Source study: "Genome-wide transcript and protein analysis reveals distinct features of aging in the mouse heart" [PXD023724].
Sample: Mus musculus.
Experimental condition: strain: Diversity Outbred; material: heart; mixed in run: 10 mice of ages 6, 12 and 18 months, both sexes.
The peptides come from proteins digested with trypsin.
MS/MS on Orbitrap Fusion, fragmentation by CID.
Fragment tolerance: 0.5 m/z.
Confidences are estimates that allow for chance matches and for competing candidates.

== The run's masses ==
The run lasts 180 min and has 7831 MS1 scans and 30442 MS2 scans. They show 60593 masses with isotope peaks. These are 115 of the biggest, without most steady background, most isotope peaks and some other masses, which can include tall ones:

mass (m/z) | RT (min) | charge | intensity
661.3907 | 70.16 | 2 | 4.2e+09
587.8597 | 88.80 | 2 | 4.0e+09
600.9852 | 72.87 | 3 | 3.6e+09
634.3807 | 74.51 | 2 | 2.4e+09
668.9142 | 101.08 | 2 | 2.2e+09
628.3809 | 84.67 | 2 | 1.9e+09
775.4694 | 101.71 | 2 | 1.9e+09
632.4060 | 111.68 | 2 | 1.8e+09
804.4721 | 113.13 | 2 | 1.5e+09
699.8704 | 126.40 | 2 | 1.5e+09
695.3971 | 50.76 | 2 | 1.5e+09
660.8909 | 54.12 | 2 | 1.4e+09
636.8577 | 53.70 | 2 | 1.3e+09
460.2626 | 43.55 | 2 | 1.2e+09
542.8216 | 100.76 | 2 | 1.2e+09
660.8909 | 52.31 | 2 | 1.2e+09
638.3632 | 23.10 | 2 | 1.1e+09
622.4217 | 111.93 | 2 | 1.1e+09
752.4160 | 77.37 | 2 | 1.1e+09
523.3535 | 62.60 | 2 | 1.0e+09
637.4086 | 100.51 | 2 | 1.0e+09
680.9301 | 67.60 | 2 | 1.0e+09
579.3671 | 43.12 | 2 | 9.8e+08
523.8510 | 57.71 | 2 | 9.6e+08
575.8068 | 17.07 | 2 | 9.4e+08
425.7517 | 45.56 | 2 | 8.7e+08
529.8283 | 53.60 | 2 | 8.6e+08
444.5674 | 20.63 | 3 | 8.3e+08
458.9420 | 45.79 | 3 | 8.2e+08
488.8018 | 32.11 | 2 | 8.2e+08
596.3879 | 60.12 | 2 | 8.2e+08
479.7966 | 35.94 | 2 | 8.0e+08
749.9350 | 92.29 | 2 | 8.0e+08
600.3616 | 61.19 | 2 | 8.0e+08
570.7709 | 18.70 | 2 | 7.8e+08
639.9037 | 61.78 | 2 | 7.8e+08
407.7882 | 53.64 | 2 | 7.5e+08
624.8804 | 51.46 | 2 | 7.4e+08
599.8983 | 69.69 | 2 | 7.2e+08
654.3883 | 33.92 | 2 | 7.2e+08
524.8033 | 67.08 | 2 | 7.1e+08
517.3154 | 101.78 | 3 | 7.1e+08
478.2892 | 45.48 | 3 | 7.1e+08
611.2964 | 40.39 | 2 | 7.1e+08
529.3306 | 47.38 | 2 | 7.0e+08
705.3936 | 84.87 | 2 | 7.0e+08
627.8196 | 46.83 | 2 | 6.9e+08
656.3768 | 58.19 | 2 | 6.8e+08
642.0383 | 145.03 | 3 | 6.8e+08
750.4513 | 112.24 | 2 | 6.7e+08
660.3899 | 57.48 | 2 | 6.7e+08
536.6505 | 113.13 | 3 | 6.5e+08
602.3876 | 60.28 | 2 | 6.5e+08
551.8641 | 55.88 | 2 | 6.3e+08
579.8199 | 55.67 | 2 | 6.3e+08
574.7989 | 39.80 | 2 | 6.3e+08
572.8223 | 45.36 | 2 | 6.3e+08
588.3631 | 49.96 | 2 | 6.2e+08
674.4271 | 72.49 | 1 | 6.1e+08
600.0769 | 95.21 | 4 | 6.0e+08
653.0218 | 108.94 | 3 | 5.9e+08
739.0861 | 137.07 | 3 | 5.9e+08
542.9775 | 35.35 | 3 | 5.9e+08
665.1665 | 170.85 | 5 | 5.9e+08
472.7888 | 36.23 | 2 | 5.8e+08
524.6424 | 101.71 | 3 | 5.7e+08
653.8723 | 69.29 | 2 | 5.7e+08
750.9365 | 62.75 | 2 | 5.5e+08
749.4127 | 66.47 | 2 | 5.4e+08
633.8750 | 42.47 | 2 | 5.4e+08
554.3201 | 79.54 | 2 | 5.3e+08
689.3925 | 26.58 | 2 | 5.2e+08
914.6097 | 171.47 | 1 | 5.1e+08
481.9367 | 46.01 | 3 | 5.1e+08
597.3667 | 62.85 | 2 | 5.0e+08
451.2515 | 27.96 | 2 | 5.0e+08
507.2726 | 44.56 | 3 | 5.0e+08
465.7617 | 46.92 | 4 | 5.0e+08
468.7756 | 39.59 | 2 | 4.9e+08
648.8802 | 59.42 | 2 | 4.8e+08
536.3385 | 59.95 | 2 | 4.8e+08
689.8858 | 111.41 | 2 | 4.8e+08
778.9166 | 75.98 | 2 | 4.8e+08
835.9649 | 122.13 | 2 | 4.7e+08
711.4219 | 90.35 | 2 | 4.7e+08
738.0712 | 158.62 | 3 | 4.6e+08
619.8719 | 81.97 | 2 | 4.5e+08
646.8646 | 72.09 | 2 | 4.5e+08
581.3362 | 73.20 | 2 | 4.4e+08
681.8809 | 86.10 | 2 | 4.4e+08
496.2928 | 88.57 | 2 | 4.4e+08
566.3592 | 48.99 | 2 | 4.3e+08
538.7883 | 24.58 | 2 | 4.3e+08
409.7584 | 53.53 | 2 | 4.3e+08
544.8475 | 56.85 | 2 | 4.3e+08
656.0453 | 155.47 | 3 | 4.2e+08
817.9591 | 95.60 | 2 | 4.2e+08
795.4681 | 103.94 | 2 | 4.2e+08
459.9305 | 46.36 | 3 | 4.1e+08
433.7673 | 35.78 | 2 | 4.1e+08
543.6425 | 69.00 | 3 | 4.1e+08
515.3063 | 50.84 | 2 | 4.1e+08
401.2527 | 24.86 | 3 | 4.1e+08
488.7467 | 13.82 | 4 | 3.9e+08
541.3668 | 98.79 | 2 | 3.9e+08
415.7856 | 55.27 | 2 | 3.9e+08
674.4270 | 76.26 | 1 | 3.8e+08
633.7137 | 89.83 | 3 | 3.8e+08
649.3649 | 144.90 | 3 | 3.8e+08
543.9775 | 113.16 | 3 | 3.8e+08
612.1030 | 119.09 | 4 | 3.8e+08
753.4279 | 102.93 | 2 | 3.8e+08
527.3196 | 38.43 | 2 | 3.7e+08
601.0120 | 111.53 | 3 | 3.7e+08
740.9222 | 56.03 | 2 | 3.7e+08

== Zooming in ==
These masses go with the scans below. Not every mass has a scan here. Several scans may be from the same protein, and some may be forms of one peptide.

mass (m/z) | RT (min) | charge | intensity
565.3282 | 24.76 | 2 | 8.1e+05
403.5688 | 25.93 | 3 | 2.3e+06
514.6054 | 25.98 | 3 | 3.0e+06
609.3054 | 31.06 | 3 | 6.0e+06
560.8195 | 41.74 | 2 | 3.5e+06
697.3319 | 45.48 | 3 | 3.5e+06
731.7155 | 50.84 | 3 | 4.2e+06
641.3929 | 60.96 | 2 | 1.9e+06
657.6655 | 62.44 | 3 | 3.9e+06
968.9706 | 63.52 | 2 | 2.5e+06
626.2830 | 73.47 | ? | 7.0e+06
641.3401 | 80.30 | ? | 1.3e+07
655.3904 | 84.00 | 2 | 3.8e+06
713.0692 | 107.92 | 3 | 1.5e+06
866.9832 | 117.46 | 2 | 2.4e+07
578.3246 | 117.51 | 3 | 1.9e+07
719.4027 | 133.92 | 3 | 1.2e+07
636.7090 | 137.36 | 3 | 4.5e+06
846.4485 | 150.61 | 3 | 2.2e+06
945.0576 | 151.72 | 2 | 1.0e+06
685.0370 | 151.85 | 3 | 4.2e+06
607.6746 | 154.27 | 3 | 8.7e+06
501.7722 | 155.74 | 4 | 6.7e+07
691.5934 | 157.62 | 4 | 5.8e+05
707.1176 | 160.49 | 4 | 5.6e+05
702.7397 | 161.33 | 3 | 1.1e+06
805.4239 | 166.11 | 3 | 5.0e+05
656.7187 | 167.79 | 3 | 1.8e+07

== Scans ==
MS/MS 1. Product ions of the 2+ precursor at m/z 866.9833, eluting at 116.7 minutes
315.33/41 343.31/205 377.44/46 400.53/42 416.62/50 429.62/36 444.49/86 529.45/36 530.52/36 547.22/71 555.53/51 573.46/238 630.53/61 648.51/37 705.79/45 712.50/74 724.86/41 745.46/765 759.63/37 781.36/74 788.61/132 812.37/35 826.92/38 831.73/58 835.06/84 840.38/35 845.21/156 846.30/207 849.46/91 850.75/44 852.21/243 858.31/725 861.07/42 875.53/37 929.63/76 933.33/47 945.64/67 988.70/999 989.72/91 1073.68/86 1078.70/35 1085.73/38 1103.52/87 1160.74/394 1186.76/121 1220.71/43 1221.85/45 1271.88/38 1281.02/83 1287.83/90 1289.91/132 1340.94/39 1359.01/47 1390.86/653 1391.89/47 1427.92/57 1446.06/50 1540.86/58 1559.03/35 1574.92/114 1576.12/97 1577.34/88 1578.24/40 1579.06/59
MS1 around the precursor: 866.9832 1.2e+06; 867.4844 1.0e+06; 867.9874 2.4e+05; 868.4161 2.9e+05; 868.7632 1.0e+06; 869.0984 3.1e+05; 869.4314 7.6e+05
Ions assigned: 315.33 a1 | 343.31 b1 | 444.49 b2 | 529.45 y5-H2O | 555.53 b3-H2O | 573.46 b3 | 630.53 b4 | 745.46 b5 | 788.61 y7 | 858.31 p-H2O++ | 875.53 y8 | 945.64 b7 | 988.70 y9 | 989.72 y9 13C | 1073.68 b8 | 1085.73 y10-H2O | 1103.52 y10 | 1160.74 y11 | 1186.76 b9 | 1271.88 y12-H2O | 1287.83 b10 | 1289.91 y12 | 1340.94 b11-H2O | 1390.86 y13 | 1391.89 y13 13C | 1427.92 b12-H2O | 1540.86 b13-H2O | 1559.03 b13
Best candidate: [+229.1629]-ITEGDLSQLTASIR
Conf.: 99%

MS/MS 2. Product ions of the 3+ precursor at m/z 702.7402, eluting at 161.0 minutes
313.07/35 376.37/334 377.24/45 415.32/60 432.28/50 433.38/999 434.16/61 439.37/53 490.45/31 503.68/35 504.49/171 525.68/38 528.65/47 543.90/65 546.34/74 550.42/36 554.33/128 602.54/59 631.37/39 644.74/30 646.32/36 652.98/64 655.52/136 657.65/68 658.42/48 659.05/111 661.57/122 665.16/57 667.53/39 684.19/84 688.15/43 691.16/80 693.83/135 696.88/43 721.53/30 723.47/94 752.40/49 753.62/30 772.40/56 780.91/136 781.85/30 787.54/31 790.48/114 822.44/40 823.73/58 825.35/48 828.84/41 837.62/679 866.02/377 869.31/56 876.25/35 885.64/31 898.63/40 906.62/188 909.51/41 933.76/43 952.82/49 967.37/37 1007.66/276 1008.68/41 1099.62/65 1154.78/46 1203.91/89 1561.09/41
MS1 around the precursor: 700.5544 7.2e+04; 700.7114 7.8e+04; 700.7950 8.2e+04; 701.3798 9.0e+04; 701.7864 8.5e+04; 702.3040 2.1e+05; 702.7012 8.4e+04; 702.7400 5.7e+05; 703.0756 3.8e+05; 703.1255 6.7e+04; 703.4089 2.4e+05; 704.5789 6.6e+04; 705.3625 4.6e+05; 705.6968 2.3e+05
Ions assigned: 376.37 y1 | 377.24 y1 13C | 415.32 y2-H2O | 433.38 y2 | 504.49 b7++ | 543.90 b8-H2O++ | 546.34 y3 | 550.42 y8++ | 602.54 b9++ | 659.05 b10++ | 661.57 y4 | 723.47 b11++ | 780.91 b12++ | 790.48 y5 | 837.62 b13++ | 866.02 b14++ | 885.64 y6-H2O | 906.62 b6 | 1007.66 b7 | 1008.68 b7 13C | 1099.62 y8 | 1203.91 b9 | 1561.09 b12
Best candidate: [+229.1629]-SLEVTFTPVIEDIGK[+229.1629]
Conf.: 99%

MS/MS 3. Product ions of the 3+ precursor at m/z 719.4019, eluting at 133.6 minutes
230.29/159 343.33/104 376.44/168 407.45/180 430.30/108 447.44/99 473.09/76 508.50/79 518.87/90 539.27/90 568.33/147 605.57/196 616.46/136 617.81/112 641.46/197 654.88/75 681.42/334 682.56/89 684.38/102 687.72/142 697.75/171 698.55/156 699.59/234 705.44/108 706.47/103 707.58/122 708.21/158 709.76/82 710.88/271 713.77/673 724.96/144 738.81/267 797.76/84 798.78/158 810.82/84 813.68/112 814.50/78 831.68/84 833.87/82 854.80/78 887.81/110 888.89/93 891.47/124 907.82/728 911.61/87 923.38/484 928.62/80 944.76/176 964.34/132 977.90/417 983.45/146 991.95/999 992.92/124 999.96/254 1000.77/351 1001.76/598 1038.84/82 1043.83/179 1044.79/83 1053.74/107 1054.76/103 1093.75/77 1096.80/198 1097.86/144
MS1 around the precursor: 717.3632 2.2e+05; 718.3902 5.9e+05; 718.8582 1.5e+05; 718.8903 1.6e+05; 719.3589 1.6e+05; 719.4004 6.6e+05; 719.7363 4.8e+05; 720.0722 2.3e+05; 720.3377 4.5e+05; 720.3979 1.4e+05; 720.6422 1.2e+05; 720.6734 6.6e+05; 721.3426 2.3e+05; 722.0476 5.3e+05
Ions assigned: 343.33 b1 | 430.30 b2 | 568.33 y5 | 605.57 y17+++ | 616.46 b4 | 681.42 y6 | 682.56 y6 13C | 713.77 p-H2O+++ | 738.81 b12++ | 831.68 b6 | 887.81 b15++ | 907.82 y17++ | 923.38 b16++ | 944.76 b7 | 991.95 b17++ | 1043.83 b8 | 1044.79 b8 13C
Best candidate: [+229.1629]-ISSVQSIVPALEIANAHR with a sodium ion in place of a proton (+21.982 Da) (unlocalised)
Conf.: 90%

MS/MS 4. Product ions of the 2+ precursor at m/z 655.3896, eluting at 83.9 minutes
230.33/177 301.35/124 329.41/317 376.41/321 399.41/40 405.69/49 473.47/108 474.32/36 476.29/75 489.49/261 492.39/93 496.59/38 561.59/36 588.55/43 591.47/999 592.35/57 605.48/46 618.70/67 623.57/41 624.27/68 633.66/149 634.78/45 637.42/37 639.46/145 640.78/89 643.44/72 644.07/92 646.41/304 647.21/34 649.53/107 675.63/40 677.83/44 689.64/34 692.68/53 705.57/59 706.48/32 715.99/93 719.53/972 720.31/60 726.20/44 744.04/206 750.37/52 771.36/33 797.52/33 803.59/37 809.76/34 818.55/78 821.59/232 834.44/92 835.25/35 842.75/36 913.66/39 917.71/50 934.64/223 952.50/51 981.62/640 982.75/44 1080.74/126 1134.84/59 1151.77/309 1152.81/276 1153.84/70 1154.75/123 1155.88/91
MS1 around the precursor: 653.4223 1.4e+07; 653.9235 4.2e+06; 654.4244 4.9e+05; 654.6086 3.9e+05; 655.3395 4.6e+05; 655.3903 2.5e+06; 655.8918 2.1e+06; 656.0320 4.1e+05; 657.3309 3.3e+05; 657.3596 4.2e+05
Ions assigned: 301.35 a1 | 329.41 b1 | 376.41 y1 | 476.29 b2 | 489.49 y2 | 591.47 b3 | 592.35 b3 13C | 646.41 p-H2O++ | 719.53 y4 | 803.59 b5-H2O | 821.59 b5 | 934.64 b6 | 981.62 y6 | 982.75 y6 13C
Best candidate: [+229.1629]-VFDTELK[+229.1629]
Conf.: 99%

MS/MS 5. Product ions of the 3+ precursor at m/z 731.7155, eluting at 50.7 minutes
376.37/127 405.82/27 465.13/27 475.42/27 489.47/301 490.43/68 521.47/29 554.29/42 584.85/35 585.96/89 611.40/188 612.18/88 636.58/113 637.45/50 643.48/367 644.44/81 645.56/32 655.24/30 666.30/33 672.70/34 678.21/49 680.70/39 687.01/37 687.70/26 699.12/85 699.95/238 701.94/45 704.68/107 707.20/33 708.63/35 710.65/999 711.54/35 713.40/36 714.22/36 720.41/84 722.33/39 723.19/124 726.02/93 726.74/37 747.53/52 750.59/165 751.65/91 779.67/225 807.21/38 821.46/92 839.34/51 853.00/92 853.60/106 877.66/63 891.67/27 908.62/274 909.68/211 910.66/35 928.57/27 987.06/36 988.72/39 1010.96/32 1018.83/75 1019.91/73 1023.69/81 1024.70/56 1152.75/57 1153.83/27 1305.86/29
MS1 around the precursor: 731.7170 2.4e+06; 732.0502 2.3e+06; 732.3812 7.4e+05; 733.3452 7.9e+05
Ions assigned: 376.37 y1 | 489.47 y2 | 490.43 y2 13C | 521.47 b6++ | 585.96 b7++ | 636.58 y3 | 637.45 y3 13C | 643.48 b8++ | 687.01 b9++ | 701.94 y10++ | 722.33 b10++ | 726.02 p-H2O+++ | 750.59 y4 | 751.65 y4 13C | 779.67 b11++ | 821.46 y5 | 853.00 b12++ | 891.67 y6-NH3 | 908.62 y6 | 928.57 b5 | 1023.69 y7 | 1024.70 y7 13C
Best candidate: [+229.1629]-REEM[+15.9949]HLEDSANFIK[+229.1629]
Conf.: 99%

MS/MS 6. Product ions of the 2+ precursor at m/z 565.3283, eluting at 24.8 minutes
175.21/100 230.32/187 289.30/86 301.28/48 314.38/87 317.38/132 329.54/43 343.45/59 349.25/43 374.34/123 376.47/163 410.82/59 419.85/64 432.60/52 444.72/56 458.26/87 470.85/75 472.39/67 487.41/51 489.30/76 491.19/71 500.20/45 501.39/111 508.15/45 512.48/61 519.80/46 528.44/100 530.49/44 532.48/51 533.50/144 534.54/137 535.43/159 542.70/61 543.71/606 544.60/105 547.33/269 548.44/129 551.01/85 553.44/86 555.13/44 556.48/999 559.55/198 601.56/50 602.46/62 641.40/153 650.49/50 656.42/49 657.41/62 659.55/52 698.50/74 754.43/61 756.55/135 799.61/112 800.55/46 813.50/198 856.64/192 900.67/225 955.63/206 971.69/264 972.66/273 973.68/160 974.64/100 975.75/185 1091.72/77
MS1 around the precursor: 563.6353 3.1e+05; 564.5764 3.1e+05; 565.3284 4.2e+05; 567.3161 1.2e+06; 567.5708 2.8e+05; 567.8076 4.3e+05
Ions assigned: 175.21 y1 | 289.30 a1 | 314.38 y3-NH3 | 317.38 b1 | 374.34 b2 | 472.39 y5-NH3 | 489.30 y5 | 528.44 b4 | 556.48 p-H2O++ | 602.46 y6 | 641.40 b5 | 659.55 y7 | 698.50 b6 | 756.55 y8 | 799.61 b7 | 800.55 b7 13C | 813.50 y9 | 856.64 b8 | 955.63 b9
Best candidate: [+229.1629]-SGPGLGTGVR
Conf.: 99%

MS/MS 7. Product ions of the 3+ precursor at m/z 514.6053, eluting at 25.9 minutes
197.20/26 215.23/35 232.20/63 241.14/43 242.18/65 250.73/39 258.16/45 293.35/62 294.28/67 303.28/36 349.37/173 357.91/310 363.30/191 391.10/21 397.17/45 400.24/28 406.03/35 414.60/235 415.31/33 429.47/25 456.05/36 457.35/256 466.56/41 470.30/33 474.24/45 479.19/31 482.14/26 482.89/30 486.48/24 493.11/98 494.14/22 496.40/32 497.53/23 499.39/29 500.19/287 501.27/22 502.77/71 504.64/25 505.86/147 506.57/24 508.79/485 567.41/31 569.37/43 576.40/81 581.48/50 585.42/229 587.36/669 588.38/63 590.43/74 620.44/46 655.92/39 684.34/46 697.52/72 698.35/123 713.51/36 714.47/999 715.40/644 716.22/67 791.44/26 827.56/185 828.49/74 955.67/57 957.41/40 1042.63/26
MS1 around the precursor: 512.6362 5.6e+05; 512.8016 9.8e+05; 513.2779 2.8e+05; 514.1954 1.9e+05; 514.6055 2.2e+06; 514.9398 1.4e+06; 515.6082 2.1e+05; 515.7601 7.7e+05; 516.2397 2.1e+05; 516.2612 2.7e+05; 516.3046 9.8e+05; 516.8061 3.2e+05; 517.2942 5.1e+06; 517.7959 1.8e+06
Ions assigned: 232.20 y2 | 250.73 y4++ | 294.28 y5++ | 349.37 y6-H2O++ | 357.91 b4++ or y6++ | 363.30 y3 | 414.60 b5++ or y7++ | 457.35 b2 | 500.19 y4 | 501.27 y4 13C | 508.79 p-H2O+++ | 567.41 b3-H2O | 569.37 y5-H2O | 585.42 b3 | 587.36 y5 | 588.38 y5 13C | 590.43 b8++ | 655.92 b9++ | 698.35 y6-NH3 | 714.47 b4 | 827.56 b5 | 955.67 b6 | 1042.63 b7
Best candidate: [+229.1629]-QVQEIQSHMGR
Conf.: 99%

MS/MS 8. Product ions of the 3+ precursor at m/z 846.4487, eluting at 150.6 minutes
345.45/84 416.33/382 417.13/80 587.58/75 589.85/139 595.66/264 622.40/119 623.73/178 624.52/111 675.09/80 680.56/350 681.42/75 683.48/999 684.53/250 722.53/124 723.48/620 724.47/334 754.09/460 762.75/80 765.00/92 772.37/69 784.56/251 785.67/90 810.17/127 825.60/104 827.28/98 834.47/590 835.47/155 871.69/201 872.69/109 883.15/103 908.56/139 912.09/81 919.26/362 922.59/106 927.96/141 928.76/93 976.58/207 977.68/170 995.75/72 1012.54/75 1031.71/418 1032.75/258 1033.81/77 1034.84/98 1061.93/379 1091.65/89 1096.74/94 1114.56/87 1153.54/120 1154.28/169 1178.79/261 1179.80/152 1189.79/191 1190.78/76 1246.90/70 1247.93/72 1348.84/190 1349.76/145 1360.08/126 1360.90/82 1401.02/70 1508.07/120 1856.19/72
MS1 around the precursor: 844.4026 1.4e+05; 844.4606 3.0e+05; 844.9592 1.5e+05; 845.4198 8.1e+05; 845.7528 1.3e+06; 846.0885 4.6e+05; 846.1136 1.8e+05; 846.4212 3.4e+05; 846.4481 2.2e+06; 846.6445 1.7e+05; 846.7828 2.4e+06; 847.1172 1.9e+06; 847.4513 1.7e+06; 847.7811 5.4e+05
Ions assigned: 345.45 y3 | 416.33 y4 | 417.13 y4 13C | 589.85 y11++ | 595.66 b10++ | 622.40 b4 | 675.09 y13++ | 680.56 b12++ | 683.48 y7 | 684.53 y7 13C | 723.48 b5 | 754.09 b13++ | 772.37 y15-H2O++ | 784.56 y8 | 785.67 y8 13C | 871.69 y9 | 872.69 y9 13C | 919.26 b16-H2O++ | 927.96 b16++ | 976.58 b8 or b17++ | 1031.71 y10 | 1032.75 y10 13C | 1061.93 b19++ | 1153.54 b21++ | 1178.79 y11 | 1179.80 y11 13C | 1189.79 b10 | 1190.78 b10 13C | 1246.90 b11 | 1348.84 y13 | 1349.76 y13 13C
Best candidate: [+229.1629]-SSFATPGVNVGLFC[+57.0215]STPAVALGR
Conf.: 99%

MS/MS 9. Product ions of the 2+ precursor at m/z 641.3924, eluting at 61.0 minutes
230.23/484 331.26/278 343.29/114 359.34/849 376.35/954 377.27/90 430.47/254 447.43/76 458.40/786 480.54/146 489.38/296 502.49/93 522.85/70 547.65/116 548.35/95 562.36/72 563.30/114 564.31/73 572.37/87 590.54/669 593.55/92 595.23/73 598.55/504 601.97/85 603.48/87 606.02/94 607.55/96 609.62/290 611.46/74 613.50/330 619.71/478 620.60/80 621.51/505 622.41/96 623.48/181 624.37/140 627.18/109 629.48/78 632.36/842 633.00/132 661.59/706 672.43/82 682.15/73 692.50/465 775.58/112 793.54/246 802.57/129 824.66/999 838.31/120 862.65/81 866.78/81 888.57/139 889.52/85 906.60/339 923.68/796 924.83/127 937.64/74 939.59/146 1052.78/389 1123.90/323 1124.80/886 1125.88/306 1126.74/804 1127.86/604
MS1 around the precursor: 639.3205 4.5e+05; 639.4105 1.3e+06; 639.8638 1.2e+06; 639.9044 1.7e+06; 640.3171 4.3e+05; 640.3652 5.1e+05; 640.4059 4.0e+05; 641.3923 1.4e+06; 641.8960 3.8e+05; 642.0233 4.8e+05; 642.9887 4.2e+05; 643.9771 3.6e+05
Ions assigned: 331.26 a1 or y4++ | 359.34 b1 | 376.35 y1 | 377.27 y1 13C | 430.47 a2 | 458.40 b2 | 489.38 y2 | 590.54 y3 | 593.55 a3 | 603.48 b3-H2O | 621.51 b3 | 622.41 b3 13C | 632.36 p-H2O++ | 661.59 y4 | 692.50 b4 | 775.58 b5-H2O | 793.54 b5 | 824.66 y5 | 888.57 b6-H2O | 889.52 b6-H2O 13C | 906.60 b6 | 923.68 y6 | 924.83 y6 13C
Best candidate: [+229.1629]-EVYATLK[+229.1629]
Conf.: 99%

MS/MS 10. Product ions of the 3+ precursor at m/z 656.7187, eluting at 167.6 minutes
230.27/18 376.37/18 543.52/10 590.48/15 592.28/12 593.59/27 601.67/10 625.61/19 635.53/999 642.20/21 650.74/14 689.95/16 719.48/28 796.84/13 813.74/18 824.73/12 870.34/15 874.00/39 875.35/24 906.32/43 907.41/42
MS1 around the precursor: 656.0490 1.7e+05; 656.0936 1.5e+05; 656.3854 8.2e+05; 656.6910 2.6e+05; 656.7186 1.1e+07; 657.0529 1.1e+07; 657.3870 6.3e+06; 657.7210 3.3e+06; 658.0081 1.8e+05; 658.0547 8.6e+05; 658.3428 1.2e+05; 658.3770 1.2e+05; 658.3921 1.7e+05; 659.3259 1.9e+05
Ions assigned: 719.48 y4
Best candidate: [+229.1629]-ISLPVILM[+15.9949]DETLK[+229.1629] and a sodium ion in place of a proton (+21.982 Da), position not fixed by the fragments
Conf.: 35%

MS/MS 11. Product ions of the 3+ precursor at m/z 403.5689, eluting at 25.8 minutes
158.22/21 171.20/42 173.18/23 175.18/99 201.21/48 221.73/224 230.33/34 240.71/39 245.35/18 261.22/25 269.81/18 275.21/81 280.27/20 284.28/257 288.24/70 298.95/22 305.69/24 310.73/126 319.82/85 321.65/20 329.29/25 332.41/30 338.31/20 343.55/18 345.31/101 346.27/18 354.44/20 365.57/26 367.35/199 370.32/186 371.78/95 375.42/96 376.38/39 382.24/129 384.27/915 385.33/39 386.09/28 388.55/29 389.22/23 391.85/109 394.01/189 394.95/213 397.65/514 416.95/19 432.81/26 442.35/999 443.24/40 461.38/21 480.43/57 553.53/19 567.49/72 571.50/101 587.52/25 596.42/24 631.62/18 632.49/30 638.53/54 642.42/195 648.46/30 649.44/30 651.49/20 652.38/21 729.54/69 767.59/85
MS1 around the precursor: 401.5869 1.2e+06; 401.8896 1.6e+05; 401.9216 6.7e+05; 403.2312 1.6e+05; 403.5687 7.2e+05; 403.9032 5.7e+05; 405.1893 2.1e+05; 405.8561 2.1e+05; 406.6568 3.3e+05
Ions assigned: 158.22 y1-NH3 | 175.18 y1 | 221.73 y4++ | 284.28 b3++ | 288.24 y2 | 310.73 b4-H2O++ | 319.82 b4++ | 345.31 y3 | 367.35 b1 | 375.42 b5-H2O++ | 384.27 b5++ | 397.65 p-H2O+++ | 432.81 b6++ | 442.35 y4 | 443.24 y4 13C | 461.38 b7++ | 480.43 b2 | 567.49 b3 | 571.50 y5 | 638.53 b4 | 642.42 y6 | 729.54 y7 | 767.59 b5
Best candidate: [+229.1629]-HLSAEPGLR
Conf.: 99%

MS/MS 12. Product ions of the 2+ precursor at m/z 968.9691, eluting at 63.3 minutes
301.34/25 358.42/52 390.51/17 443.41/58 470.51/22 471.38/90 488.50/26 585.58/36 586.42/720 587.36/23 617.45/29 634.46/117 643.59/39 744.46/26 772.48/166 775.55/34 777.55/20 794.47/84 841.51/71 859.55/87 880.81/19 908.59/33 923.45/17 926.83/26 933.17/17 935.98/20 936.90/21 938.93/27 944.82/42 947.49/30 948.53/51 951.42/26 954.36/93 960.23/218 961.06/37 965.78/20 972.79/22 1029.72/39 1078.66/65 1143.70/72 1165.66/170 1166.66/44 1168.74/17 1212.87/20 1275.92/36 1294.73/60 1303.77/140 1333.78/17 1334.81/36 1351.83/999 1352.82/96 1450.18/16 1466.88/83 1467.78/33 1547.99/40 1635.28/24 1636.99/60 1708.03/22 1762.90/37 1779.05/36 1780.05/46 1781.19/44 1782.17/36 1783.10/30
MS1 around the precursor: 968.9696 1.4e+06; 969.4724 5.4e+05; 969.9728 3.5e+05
Ions assigned: 301.34 b1 | 358.42 b2 | 443.41 a3 | 471.38 b3 | 586.42 b4 | 587.36 b4 13C | 617.45 y5-NH3 | 634.46 y5 | 643.59 b5 | 744.46 a6 | 772.48 b6 | 777.55 y6-NH3 | 794.47 y6 | 841.51 b7-H2O | 859.55 b7 | 908.59 y7 | 947.49 y8-H2O | 948.53 y8-NH3 | 960.23 p-H2O++ | 972.79 b8 | 1029.72 b9 | 1078.66 y9 | 1143.70 b10 | 1165.66 y10 | 1166.66 y10 13C | 1294.73 y11 | 1303.77 b11 | 1333.78 y12-H2O | 1334.81 y12-NH3 | 1351.83 y12 | 1352.82 y12 13C | 1466.88 y13 | 1467.78 y13 13C | 1547.99 b13 | 1636.99 y15 | 1762.90 b15
Best candidate: [+229.1629]-AGIDGESIGNC[+57.0215]PFSQR
Conf.: 99%

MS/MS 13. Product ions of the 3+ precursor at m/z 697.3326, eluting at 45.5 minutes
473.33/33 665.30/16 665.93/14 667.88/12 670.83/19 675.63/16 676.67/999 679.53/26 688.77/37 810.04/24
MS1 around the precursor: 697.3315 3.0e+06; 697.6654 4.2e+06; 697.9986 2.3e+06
Ions assigned: no assignments
Best candidate: none found

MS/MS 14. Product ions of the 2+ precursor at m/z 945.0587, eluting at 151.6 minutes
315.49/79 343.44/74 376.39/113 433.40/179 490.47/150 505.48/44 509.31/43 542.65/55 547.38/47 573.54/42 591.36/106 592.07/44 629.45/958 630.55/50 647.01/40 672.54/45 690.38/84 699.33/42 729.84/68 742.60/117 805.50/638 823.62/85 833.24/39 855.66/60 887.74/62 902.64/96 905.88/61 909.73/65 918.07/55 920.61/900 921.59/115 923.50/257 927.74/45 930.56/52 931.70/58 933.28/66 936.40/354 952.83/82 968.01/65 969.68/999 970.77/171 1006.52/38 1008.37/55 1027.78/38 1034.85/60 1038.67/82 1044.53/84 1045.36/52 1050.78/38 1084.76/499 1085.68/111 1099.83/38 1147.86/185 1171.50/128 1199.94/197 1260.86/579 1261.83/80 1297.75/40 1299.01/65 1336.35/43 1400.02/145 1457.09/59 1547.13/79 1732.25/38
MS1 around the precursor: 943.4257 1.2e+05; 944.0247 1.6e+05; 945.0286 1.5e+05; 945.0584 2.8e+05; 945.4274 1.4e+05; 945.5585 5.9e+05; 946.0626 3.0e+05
Ions assigned: 315.49 a1 | 343.44 b1 | 376.39 y1 | 433.40 y2 | 490.47 b2 | 573.54 b3-H2O | 591.36 b3 | 629.45 y4 | 630.55 y4 13C | 672.54 b4-H2O | 690.38 b4 | 742.60 y5 | 805.50 b5 | 855.66 y6 | 902.64 b6-H2O | 920.61 b6 | 921.59 b6 13C | 936.40 p-H2O++ | 952.83 y7-NH3 | 969.68 y7 | 970.77 y7 13C | 1034.85 b7 | 1084.76 y8 | 1085.68 y8 13C | 1147.86 b8 | 1199.94 y9 | 1260.86 b9 | 1261.83 b9 13C | 1299.01 y10 | 1400.02 y11 | 1457.09 b11 | 1547.13 y12
Best candidate: [+229.1629]-IFTVDN[+0.9840]NLLPVGK[+229.1629]
Conf.: 98%

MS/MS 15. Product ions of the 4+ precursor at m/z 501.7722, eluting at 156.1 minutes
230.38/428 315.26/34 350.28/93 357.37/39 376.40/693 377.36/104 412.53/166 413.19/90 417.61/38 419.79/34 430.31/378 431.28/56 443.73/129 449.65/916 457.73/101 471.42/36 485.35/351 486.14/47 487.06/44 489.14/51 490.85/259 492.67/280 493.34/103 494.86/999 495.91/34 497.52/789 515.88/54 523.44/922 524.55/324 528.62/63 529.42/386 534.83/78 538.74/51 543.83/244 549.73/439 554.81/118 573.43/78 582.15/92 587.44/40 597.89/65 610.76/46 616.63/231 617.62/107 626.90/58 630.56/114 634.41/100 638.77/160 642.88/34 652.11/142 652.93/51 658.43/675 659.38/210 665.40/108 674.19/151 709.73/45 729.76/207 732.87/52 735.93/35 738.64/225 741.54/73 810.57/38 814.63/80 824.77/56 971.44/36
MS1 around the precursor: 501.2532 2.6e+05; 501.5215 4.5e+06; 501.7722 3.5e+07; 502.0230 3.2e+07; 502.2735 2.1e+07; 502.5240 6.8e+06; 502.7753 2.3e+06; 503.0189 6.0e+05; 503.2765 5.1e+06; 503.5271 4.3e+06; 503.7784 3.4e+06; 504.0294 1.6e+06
Ions assigned: no assignments
Best candidate: not identified

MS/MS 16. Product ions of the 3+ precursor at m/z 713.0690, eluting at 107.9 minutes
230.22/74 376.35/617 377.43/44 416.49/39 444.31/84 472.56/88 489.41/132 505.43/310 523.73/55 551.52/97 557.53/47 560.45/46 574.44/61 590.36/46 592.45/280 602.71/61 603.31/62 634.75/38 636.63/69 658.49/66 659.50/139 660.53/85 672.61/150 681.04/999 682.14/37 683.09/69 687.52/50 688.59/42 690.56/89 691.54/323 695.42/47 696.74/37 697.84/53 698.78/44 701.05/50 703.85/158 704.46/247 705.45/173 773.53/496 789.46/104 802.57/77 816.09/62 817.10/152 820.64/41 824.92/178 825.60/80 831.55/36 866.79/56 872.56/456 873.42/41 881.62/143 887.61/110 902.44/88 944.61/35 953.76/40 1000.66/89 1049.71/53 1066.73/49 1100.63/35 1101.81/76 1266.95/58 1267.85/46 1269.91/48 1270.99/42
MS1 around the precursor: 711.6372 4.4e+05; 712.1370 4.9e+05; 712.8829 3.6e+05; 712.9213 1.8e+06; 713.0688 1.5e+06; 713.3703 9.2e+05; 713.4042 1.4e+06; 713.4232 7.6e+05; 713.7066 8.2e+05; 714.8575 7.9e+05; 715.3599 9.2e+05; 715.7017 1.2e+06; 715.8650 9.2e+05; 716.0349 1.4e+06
Ions assigned: 376.35 y1 | 377.43 y1 13C | 444.31 b2 | 505.43 y2 | 551.52 b8++ | 557.53 b3 | 574.44 y3-H2O | 592.45 y3 | 658.49 b4 | 681.04 y10-H2O++ | 687.52 y4-H2O | 705.45 y4 | 773.53 b12++ | 817.10 b13++ | 872.56 b14-H2O++ | 881.62 b14++ | 887.61 b6 | 1000.66 b7 | 1101.81 b8
Best candidate: [+229.1629]-TILTTQLTSDELSEK[+229.1629]
Conf.: 98%

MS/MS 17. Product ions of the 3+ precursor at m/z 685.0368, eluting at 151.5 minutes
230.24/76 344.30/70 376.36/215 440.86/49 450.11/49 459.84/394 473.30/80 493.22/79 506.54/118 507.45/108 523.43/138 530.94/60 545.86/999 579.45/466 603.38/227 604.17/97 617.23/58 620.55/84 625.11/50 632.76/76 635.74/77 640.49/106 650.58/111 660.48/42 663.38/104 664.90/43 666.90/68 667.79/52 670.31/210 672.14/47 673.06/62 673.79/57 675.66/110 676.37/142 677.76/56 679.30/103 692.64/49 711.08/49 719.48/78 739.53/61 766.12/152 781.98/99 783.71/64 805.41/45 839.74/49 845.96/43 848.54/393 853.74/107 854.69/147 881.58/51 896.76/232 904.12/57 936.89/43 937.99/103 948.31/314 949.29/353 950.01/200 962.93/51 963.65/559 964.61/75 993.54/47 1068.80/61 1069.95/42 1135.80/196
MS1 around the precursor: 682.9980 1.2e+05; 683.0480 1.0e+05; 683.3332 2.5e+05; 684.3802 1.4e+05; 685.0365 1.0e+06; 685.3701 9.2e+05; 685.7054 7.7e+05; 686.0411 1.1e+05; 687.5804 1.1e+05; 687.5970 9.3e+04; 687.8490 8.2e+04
Ions assigned: no assignments
Best candidate: none found

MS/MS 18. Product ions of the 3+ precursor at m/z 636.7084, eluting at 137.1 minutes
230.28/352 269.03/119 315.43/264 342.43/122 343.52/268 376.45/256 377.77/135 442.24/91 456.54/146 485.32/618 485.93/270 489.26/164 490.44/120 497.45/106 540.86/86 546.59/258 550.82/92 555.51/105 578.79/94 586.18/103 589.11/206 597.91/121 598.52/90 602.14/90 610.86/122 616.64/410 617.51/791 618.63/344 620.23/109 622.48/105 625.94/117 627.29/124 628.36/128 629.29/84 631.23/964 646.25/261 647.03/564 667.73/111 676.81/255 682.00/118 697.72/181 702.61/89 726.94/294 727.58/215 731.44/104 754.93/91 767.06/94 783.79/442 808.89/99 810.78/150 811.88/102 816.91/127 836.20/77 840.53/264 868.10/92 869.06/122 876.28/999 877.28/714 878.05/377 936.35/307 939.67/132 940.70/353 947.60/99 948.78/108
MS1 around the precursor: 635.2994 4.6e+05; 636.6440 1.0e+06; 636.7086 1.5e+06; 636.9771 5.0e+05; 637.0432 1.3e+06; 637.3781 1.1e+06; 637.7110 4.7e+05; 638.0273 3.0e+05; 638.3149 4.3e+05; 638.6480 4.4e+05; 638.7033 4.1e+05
Ions assigned: 315.43 a1 | 343.52 b1 | 376.45 y1 | 456.54 b2 | 485.32 y7++ | 546.59 y3 | 617.51 y4 | 618.63 y4 13C | 682.00 b11++ | 697.72 b5 | 767.06 b13++ | 783.79 y13++ | 810.78 b6 | 939.67 b7
Best candidate: [+229.1629]-ILGLAIESQDAGIK[+229.1629] with a sodium ion in place of a proton (+21.982 Da); the site is not settled
Conf.: 90%

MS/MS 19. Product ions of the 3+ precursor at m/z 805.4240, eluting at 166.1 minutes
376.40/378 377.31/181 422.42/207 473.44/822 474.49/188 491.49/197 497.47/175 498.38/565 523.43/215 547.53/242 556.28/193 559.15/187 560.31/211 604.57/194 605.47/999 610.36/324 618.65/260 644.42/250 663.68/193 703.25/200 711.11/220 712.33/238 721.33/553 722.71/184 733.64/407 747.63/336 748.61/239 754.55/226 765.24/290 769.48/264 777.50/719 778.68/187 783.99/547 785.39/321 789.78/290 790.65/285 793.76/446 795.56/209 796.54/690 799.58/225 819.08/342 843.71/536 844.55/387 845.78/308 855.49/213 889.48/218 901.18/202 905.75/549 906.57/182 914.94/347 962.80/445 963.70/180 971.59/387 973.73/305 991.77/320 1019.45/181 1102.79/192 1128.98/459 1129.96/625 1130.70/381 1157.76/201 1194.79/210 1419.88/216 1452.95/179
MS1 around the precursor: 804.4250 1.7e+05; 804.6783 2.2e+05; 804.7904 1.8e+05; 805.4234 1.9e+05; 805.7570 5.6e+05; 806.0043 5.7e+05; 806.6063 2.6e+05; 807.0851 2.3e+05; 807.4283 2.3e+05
Ions assigned: no assignments
Best candidate: no peptide assigned

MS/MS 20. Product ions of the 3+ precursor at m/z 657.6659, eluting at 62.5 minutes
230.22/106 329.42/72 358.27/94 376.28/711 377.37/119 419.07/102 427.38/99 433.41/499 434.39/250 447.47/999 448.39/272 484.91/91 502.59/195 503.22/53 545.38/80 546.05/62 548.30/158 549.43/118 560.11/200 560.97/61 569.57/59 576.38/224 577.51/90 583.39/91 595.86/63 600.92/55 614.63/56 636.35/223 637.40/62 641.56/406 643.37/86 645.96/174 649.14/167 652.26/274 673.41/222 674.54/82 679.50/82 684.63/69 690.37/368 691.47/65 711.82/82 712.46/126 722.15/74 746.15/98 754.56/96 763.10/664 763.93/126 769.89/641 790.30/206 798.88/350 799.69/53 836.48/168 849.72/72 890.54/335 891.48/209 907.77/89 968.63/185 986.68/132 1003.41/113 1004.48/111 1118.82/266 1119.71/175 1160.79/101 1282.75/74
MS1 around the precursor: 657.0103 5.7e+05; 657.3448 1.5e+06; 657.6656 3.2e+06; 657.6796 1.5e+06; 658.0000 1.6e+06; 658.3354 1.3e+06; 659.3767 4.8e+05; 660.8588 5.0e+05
Ions assigned: 358.27 y1-H2O | 376.28 y1 | 377.37 y1 13C | 427.38 y5++ | 447.47 y2 | 448.39 y2 13C | 484.91 y6++ | 502.59 b7++ | 503.22 b2 | 560.11 b8++ | 576.38 y3 | 577.51 y3 13C | 641.56 b9++ | 673.41 y4-NH3 | 674.54 y4-NH3 13C | 690.37 y4 | 691.47 y4 13C | 763.10 b11++ | 836.48 y5-NH3 | 890.54 b6 | 891.48 b6 13C | 968.63 y6 | 1003.41 b7 | 1118.82 b8 | 1119.71 b8 13C
Best candidate: [+229.1629]-LC[+57.0215]NDSALDYNEAK[+229.1629]
Conf.: 99%

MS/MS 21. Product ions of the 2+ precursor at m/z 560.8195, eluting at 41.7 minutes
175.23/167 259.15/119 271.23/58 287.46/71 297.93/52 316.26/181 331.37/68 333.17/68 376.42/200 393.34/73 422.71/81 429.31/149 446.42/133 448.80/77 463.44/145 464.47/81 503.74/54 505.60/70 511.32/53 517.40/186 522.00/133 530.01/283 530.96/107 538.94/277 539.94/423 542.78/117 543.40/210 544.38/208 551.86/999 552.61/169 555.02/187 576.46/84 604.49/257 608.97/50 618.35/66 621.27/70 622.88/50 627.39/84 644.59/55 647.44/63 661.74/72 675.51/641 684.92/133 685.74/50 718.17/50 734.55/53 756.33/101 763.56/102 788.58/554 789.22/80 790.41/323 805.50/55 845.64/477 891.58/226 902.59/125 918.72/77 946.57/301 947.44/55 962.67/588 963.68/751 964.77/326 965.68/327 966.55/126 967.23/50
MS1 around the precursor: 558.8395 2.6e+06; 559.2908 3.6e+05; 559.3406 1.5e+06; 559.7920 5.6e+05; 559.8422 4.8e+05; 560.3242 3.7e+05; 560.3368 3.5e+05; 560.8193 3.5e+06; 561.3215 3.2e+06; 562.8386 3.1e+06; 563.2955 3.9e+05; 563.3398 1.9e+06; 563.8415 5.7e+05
Ions assigned: 175.23 y1 | 259.15 y2-NH3 or y5++ | 331.37 b1 | 333.17 y3 | 429.31 y4-NH3 | 446.42 y4 | 463.44 a2 | 517.40 y5 | 551.86 p-H2O++ | 576.46 a3 | 604.49 b3 | 647.44 a4 | 675.51 b4 | 788.58 b5 | 790.41 y7 | 845.64 b6 | 918.72 a7 | 946.57 b7 | 947.44 b7 13C
Best candidate: [+229.1629]-TC[+57.0215]LALGTR
Conf.: 98%

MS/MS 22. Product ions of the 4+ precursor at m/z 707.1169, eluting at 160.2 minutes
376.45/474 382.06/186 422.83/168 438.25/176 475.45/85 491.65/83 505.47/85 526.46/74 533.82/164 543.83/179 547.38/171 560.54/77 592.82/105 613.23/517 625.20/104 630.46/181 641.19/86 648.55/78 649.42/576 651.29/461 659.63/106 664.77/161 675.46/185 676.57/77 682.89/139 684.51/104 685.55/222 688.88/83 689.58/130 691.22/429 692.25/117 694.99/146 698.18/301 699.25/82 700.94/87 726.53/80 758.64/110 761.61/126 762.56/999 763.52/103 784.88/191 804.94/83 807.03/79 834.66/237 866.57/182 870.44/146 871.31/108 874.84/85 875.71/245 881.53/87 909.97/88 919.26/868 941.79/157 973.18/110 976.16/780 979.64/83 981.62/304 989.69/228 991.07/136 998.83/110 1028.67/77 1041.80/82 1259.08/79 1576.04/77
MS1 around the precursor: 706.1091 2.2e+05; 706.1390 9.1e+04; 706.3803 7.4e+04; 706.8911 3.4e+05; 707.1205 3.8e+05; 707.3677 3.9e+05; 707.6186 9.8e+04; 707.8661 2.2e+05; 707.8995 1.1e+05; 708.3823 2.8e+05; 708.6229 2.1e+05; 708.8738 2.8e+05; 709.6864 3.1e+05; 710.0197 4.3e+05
Ions assigned: 376.45 y1 | 560.54 b3-H2O | 649.42 b4 | 762.56 b5 | 763.52 b5 13C | 870.44 y14++ | 875.71 b6 | 919.26 y15++ | 976.16 y16++ | 989.69 b7
Best candidate: [+229.1629]-NFSAIINPPQAC[+57.0215]ILAIGASEDK[+229.1629], carrying a calcium ion in place of two protons (+37.947 Da) at an undetermined site
Conf.: 40%

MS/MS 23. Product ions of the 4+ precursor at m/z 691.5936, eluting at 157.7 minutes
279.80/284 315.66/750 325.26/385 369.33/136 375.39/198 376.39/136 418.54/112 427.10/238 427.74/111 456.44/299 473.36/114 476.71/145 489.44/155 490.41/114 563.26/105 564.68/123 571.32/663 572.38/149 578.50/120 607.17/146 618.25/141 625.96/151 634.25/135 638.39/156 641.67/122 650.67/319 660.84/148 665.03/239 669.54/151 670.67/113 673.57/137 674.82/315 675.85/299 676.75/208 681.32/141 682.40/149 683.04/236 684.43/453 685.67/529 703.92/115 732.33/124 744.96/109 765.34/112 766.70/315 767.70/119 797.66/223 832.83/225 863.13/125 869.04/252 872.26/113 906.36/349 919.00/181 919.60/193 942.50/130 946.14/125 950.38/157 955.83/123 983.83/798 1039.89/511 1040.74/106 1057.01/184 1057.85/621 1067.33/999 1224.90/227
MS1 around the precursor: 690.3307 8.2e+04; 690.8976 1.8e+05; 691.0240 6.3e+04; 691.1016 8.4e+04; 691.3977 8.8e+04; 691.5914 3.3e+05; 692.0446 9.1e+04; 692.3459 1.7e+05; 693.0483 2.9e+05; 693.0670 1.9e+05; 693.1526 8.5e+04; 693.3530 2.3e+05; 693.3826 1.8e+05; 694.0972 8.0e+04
Ions assigned: 315.66 b3++ | 369.33 y3 | 456.44 y4 | 571.32 y5 | 572.38 y5 13C | 684.43 y6 | 766.70 b11++ | 797.66 y7 | 919.00 b14++ | 983.83 b15++ | 1039.89 b16++ | 1067.33 y19++
Best candidate: [+229.1629]-REDPTFQALEDFGTELIDSGHR with an M+1 precursor
Conf.: 80%

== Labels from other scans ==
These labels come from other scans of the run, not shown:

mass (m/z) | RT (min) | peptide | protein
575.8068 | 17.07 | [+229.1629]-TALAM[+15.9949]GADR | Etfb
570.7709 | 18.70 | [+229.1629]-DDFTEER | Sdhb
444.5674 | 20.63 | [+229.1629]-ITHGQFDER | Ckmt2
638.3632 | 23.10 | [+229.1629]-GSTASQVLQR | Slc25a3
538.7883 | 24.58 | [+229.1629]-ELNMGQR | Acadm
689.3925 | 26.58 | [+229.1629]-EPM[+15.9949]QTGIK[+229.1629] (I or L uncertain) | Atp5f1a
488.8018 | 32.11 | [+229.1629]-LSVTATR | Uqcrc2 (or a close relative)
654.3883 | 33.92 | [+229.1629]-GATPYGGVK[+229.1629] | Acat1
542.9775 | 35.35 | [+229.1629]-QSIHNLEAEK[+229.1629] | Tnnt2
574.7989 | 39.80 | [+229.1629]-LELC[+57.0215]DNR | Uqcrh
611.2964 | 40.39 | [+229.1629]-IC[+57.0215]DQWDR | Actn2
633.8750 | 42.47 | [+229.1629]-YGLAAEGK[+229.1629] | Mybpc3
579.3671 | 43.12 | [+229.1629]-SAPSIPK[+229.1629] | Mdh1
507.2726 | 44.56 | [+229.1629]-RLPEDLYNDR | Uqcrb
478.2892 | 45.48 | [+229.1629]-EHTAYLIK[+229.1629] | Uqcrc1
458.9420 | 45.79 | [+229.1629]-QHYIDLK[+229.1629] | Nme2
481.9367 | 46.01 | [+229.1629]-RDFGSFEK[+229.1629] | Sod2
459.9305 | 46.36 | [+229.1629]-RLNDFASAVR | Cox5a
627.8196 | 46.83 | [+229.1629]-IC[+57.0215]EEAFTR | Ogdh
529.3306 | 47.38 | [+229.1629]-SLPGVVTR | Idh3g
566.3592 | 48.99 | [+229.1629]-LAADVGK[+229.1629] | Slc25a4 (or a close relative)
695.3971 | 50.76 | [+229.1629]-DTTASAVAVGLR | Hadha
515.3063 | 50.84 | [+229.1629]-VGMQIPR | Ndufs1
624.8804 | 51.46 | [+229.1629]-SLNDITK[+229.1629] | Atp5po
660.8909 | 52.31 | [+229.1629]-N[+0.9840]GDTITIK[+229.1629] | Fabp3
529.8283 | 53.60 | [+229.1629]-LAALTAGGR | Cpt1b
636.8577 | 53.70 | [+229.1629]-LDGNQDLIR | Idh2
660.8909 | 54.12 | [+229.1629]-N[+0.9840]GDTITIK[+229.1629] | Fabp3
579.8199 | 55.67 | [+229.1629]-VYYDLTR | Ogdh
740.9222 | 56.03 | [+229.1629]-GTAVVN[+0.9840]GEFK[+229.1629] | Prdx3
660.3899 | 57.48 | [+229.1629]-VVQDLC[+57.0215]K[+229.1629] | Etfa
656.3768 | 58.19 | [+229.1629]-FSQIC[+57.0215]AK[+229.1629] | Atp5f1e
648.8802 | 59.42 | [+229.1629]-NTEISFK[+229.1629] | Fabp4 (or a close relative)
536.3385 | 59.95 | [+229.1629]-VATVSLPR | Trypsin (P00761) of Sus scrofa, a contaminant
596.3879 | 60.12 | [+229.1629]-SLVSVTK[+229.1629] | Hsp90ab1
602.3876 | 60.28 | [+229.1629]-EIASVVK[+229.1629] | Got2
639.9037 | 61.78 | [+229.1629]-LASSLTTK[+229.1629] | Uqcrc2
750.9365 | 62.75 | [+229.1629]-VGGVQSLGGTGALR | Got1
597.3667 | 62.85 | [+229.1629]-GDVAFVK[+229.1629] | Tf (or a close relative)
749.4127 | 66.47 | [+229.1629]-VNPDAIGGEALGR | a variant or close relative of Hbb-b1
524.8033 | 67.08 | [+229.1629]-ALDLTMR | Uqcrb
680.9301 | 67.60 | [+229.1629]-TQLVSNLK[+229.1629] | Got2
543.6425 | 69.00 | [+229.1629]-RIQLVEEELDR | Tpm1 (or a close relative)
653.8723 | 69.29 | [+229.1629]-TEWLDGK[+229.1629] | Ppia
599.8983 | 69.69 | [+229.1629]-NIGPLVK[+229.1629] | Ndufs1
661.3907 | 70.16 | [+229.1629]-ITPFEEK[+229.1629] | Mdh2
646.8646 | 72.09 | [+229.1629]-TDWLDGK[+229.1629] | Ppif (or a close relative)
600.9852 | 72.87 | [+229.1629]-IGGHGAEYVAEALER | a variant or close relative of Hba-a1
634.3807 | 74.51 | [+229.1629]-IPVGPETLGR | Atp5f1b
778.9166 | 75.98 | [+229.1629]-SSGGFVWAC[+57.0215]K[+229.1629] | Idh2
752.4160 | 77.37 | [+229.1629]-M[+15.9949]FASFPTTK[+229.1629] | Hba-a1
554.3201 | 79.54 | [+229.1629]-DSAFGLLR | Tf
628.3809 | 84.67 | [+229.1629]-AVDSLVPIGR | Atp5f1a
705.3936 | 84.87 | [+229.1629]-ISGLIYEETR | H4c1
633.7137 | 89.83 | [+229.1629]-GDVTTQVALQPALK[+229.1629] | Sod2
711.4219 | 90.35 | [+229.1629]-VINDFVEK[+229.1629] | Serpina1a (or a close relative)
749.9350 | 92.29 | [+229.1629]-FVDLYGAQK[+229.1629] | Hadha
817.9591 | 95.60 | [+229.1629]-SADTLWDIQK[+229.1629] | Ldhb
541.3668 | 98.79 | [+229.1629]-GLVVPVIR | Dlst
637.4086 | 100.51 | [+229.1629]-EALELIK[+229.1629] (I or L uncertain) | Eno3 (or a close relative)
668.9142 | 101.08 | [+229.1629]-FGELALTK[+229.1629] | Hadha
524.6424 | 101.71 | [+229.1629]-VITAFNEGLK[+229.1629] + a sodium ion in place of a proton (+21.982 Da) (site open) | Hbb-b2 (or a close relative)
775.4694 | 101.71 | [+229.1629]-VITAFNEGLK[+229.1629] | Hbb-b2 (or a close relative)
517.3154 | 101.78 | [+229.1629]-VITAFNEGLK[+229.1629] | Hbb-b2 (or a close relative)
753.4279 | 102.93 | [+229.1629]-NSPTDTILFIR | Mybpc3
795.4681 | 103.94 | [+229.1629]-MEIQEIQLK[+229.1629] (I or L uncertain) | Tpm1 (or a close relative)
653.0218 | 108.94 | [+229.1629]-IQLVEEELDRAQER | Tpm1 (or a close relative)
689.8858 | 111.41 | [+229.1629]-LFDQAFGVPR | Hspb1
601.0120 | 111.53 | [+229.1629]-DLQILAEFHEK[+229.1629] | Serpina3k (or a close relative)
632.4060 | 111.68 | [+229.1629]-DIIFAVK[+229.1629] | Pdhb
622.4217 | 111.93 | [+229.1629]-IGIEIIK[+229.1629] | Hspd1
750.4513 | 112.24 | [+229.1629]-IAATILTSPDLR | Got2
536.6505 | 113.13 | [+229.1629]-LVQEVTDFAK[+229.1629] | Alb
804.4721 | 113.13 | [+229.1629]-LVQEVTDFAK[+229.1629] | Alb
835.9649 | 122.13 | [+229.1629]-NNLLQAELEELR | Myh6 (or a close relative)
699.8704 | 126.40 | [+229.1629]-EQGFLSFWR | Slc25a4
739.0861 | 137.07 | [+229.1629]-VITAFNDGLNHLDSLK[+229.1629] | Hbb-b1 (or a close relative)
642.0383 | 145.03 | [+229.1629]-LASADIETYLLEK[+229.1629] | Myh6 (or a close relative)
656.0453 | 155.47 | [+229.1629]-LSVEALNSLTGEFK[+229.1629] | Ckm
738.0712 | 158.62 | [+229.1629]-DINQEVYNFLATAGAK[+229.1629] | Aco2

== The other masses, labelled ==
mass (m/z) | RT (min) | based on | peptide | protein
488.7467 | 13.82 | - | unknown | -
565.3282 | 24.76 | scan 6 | [+229.1629]-SGPGLGTGVR | Flnc
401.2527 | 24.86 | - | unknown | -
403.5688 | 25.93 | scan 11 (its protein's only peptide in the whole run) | [+229.1629]-HLSAEPGLR | Lmf2 (rests on one peptide)
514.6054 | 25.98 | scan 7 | [+229.1629]-QVQEIQSHMGR | Gosr2
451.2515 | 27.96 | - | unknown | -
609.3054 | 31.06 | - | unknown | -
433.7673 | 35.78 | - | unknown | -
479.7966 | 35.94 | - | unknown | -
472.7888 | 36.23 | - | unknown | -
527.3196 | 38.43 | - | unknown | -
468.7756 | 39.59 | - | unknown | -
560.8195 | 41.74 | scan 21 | [+229.1629]-TC[+57.0215]LALGTR | Atp2a2 (or a close relative)
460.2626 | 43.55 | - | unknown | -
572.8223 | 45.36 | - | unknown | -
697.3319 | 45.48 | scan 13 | unknown | -
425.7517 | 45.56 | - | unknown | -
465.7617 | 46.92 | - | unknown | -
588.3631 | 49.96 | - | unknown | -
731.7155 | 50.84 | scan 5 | [+229.1629]-REEM[+15.9949]HLEDSANFIK[+229.1629] | Atp2a2
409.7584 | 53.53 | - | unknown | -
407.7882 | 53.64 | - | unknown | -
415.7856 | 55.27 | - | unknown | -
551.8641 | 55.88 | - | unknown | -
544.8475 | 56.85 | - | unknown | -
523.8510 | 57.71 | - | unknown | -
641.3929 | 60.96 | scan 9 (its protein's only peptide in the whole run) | [+229.1629]-EVYATLK[+229.1629] | Th (rests on one peptide)
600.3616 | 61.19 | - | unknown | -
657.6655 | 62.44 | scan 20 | [+229.1629]-LC[+57.0215]NDSALDYNEAK[+229.1629] | Atp2a2 (or a close relative)
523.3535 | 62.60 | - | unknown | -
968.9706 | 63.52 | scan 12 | [+229.1629]-AGIDGESIGNC[+57.0215]PFSQR | Clic5
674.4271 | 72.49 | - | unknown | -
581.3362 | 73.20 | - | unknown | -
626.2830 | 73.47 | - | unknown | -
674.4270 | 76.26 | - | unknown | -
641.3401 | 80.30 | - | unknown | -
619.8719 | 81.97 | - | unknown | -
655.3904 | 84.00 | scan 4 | [+229.1629]-VFDTELK[+229.1629] | Atp2a2
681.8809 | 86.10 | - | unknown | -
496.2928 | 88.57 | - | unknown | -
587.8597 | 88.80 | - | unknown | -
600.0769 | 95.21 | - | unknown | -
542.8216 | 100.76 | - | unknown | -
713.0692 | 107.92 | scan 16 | [+229.1629]-TILTTQLTSDELSEK[+229.1629] | Mtx2
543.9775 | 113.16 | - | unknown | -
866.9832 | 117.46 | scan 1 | [+229.1629]-ITEGDLSQLTASIR | Flnc
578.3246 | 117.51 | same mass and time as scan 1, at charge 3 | [+229.1629]-ITEGDLSQLTASIR | Flnc
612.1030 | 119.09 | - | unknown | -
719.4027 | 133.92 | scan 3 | [+229.1629]-ISSVQSIVPALEIANAHR, carrying a sodium ion in place of a proton (+21.982 Da) at an undetermined site | Hspd1
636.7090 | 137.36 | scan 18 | [+229.1629]-ILGLAIESQDAGIK[+229.1629] + a sodium ion in place of a proton (+21.982 Da) (site open) | Snap23
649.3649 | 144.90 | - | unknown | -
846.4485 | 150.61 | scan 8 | [+229.1629]-SSFATPGVNVGLFC[+57.0215]STPAVALGR | Echdc3
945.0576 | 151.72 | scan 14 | [+229.1629]-IFTVDN[+0.9840]NLLPVGK[+229.1629] | C3
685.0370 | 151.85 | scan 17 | unknown | -
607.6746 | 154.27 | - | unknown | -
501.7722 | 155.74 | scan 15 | unknown | -
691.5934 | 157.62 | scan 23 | [+229.1629]-REDPTFQALEDFGTELIDSGHR with an M+1 precursor (uncertain) | Spta1, if the peptide is right
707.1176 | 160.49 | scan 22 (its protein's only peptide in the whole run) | [+229.1629]-NFSAIINPPQAC[+57.0215]ILAIGASEDK[+229.1629], carrying a calcium ion in place of two protons (+37.947 Da) at an undetermined site (only a guess) | Dlat, if the peptide is right (rests on one peptide)
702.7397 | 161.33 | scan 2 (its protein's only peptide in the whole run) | [+229.1629]-SLEVTFTPVIEDIGK[+229.1629] | Vcam1 (rests on one peptide)
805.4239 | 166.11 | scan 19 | unknown | -
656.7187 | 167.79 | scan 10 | [+229.1629]-ISLPVILM[+15.9949]DETLK[+229.1629] + a sodium ion in place of a proton (+21.982 Da) (site open) (only a guess) | Atp2a2, if the peptide is right
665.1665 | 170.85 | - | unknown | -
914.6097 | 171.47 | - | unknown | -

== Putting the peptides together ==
- Scans 1 and 6: 2 peptides of Filamin-C (Flnc, Q8VHX6). These scans cover residues 1450-1459 and 1970-1983 of its 2726 residues.
- Scans 4, 5, 20 and 21: 4 peptides of Sarcoplasmic/endoplasmic reticulum calcium ATPase 2 (Atp2a2, O55143). These scans cover residues 317-324, 419-431, 454-460 and 572-585 of its 1044 residues. 2 of the peptides could also come from a close relative. Scan 10 may belong here too.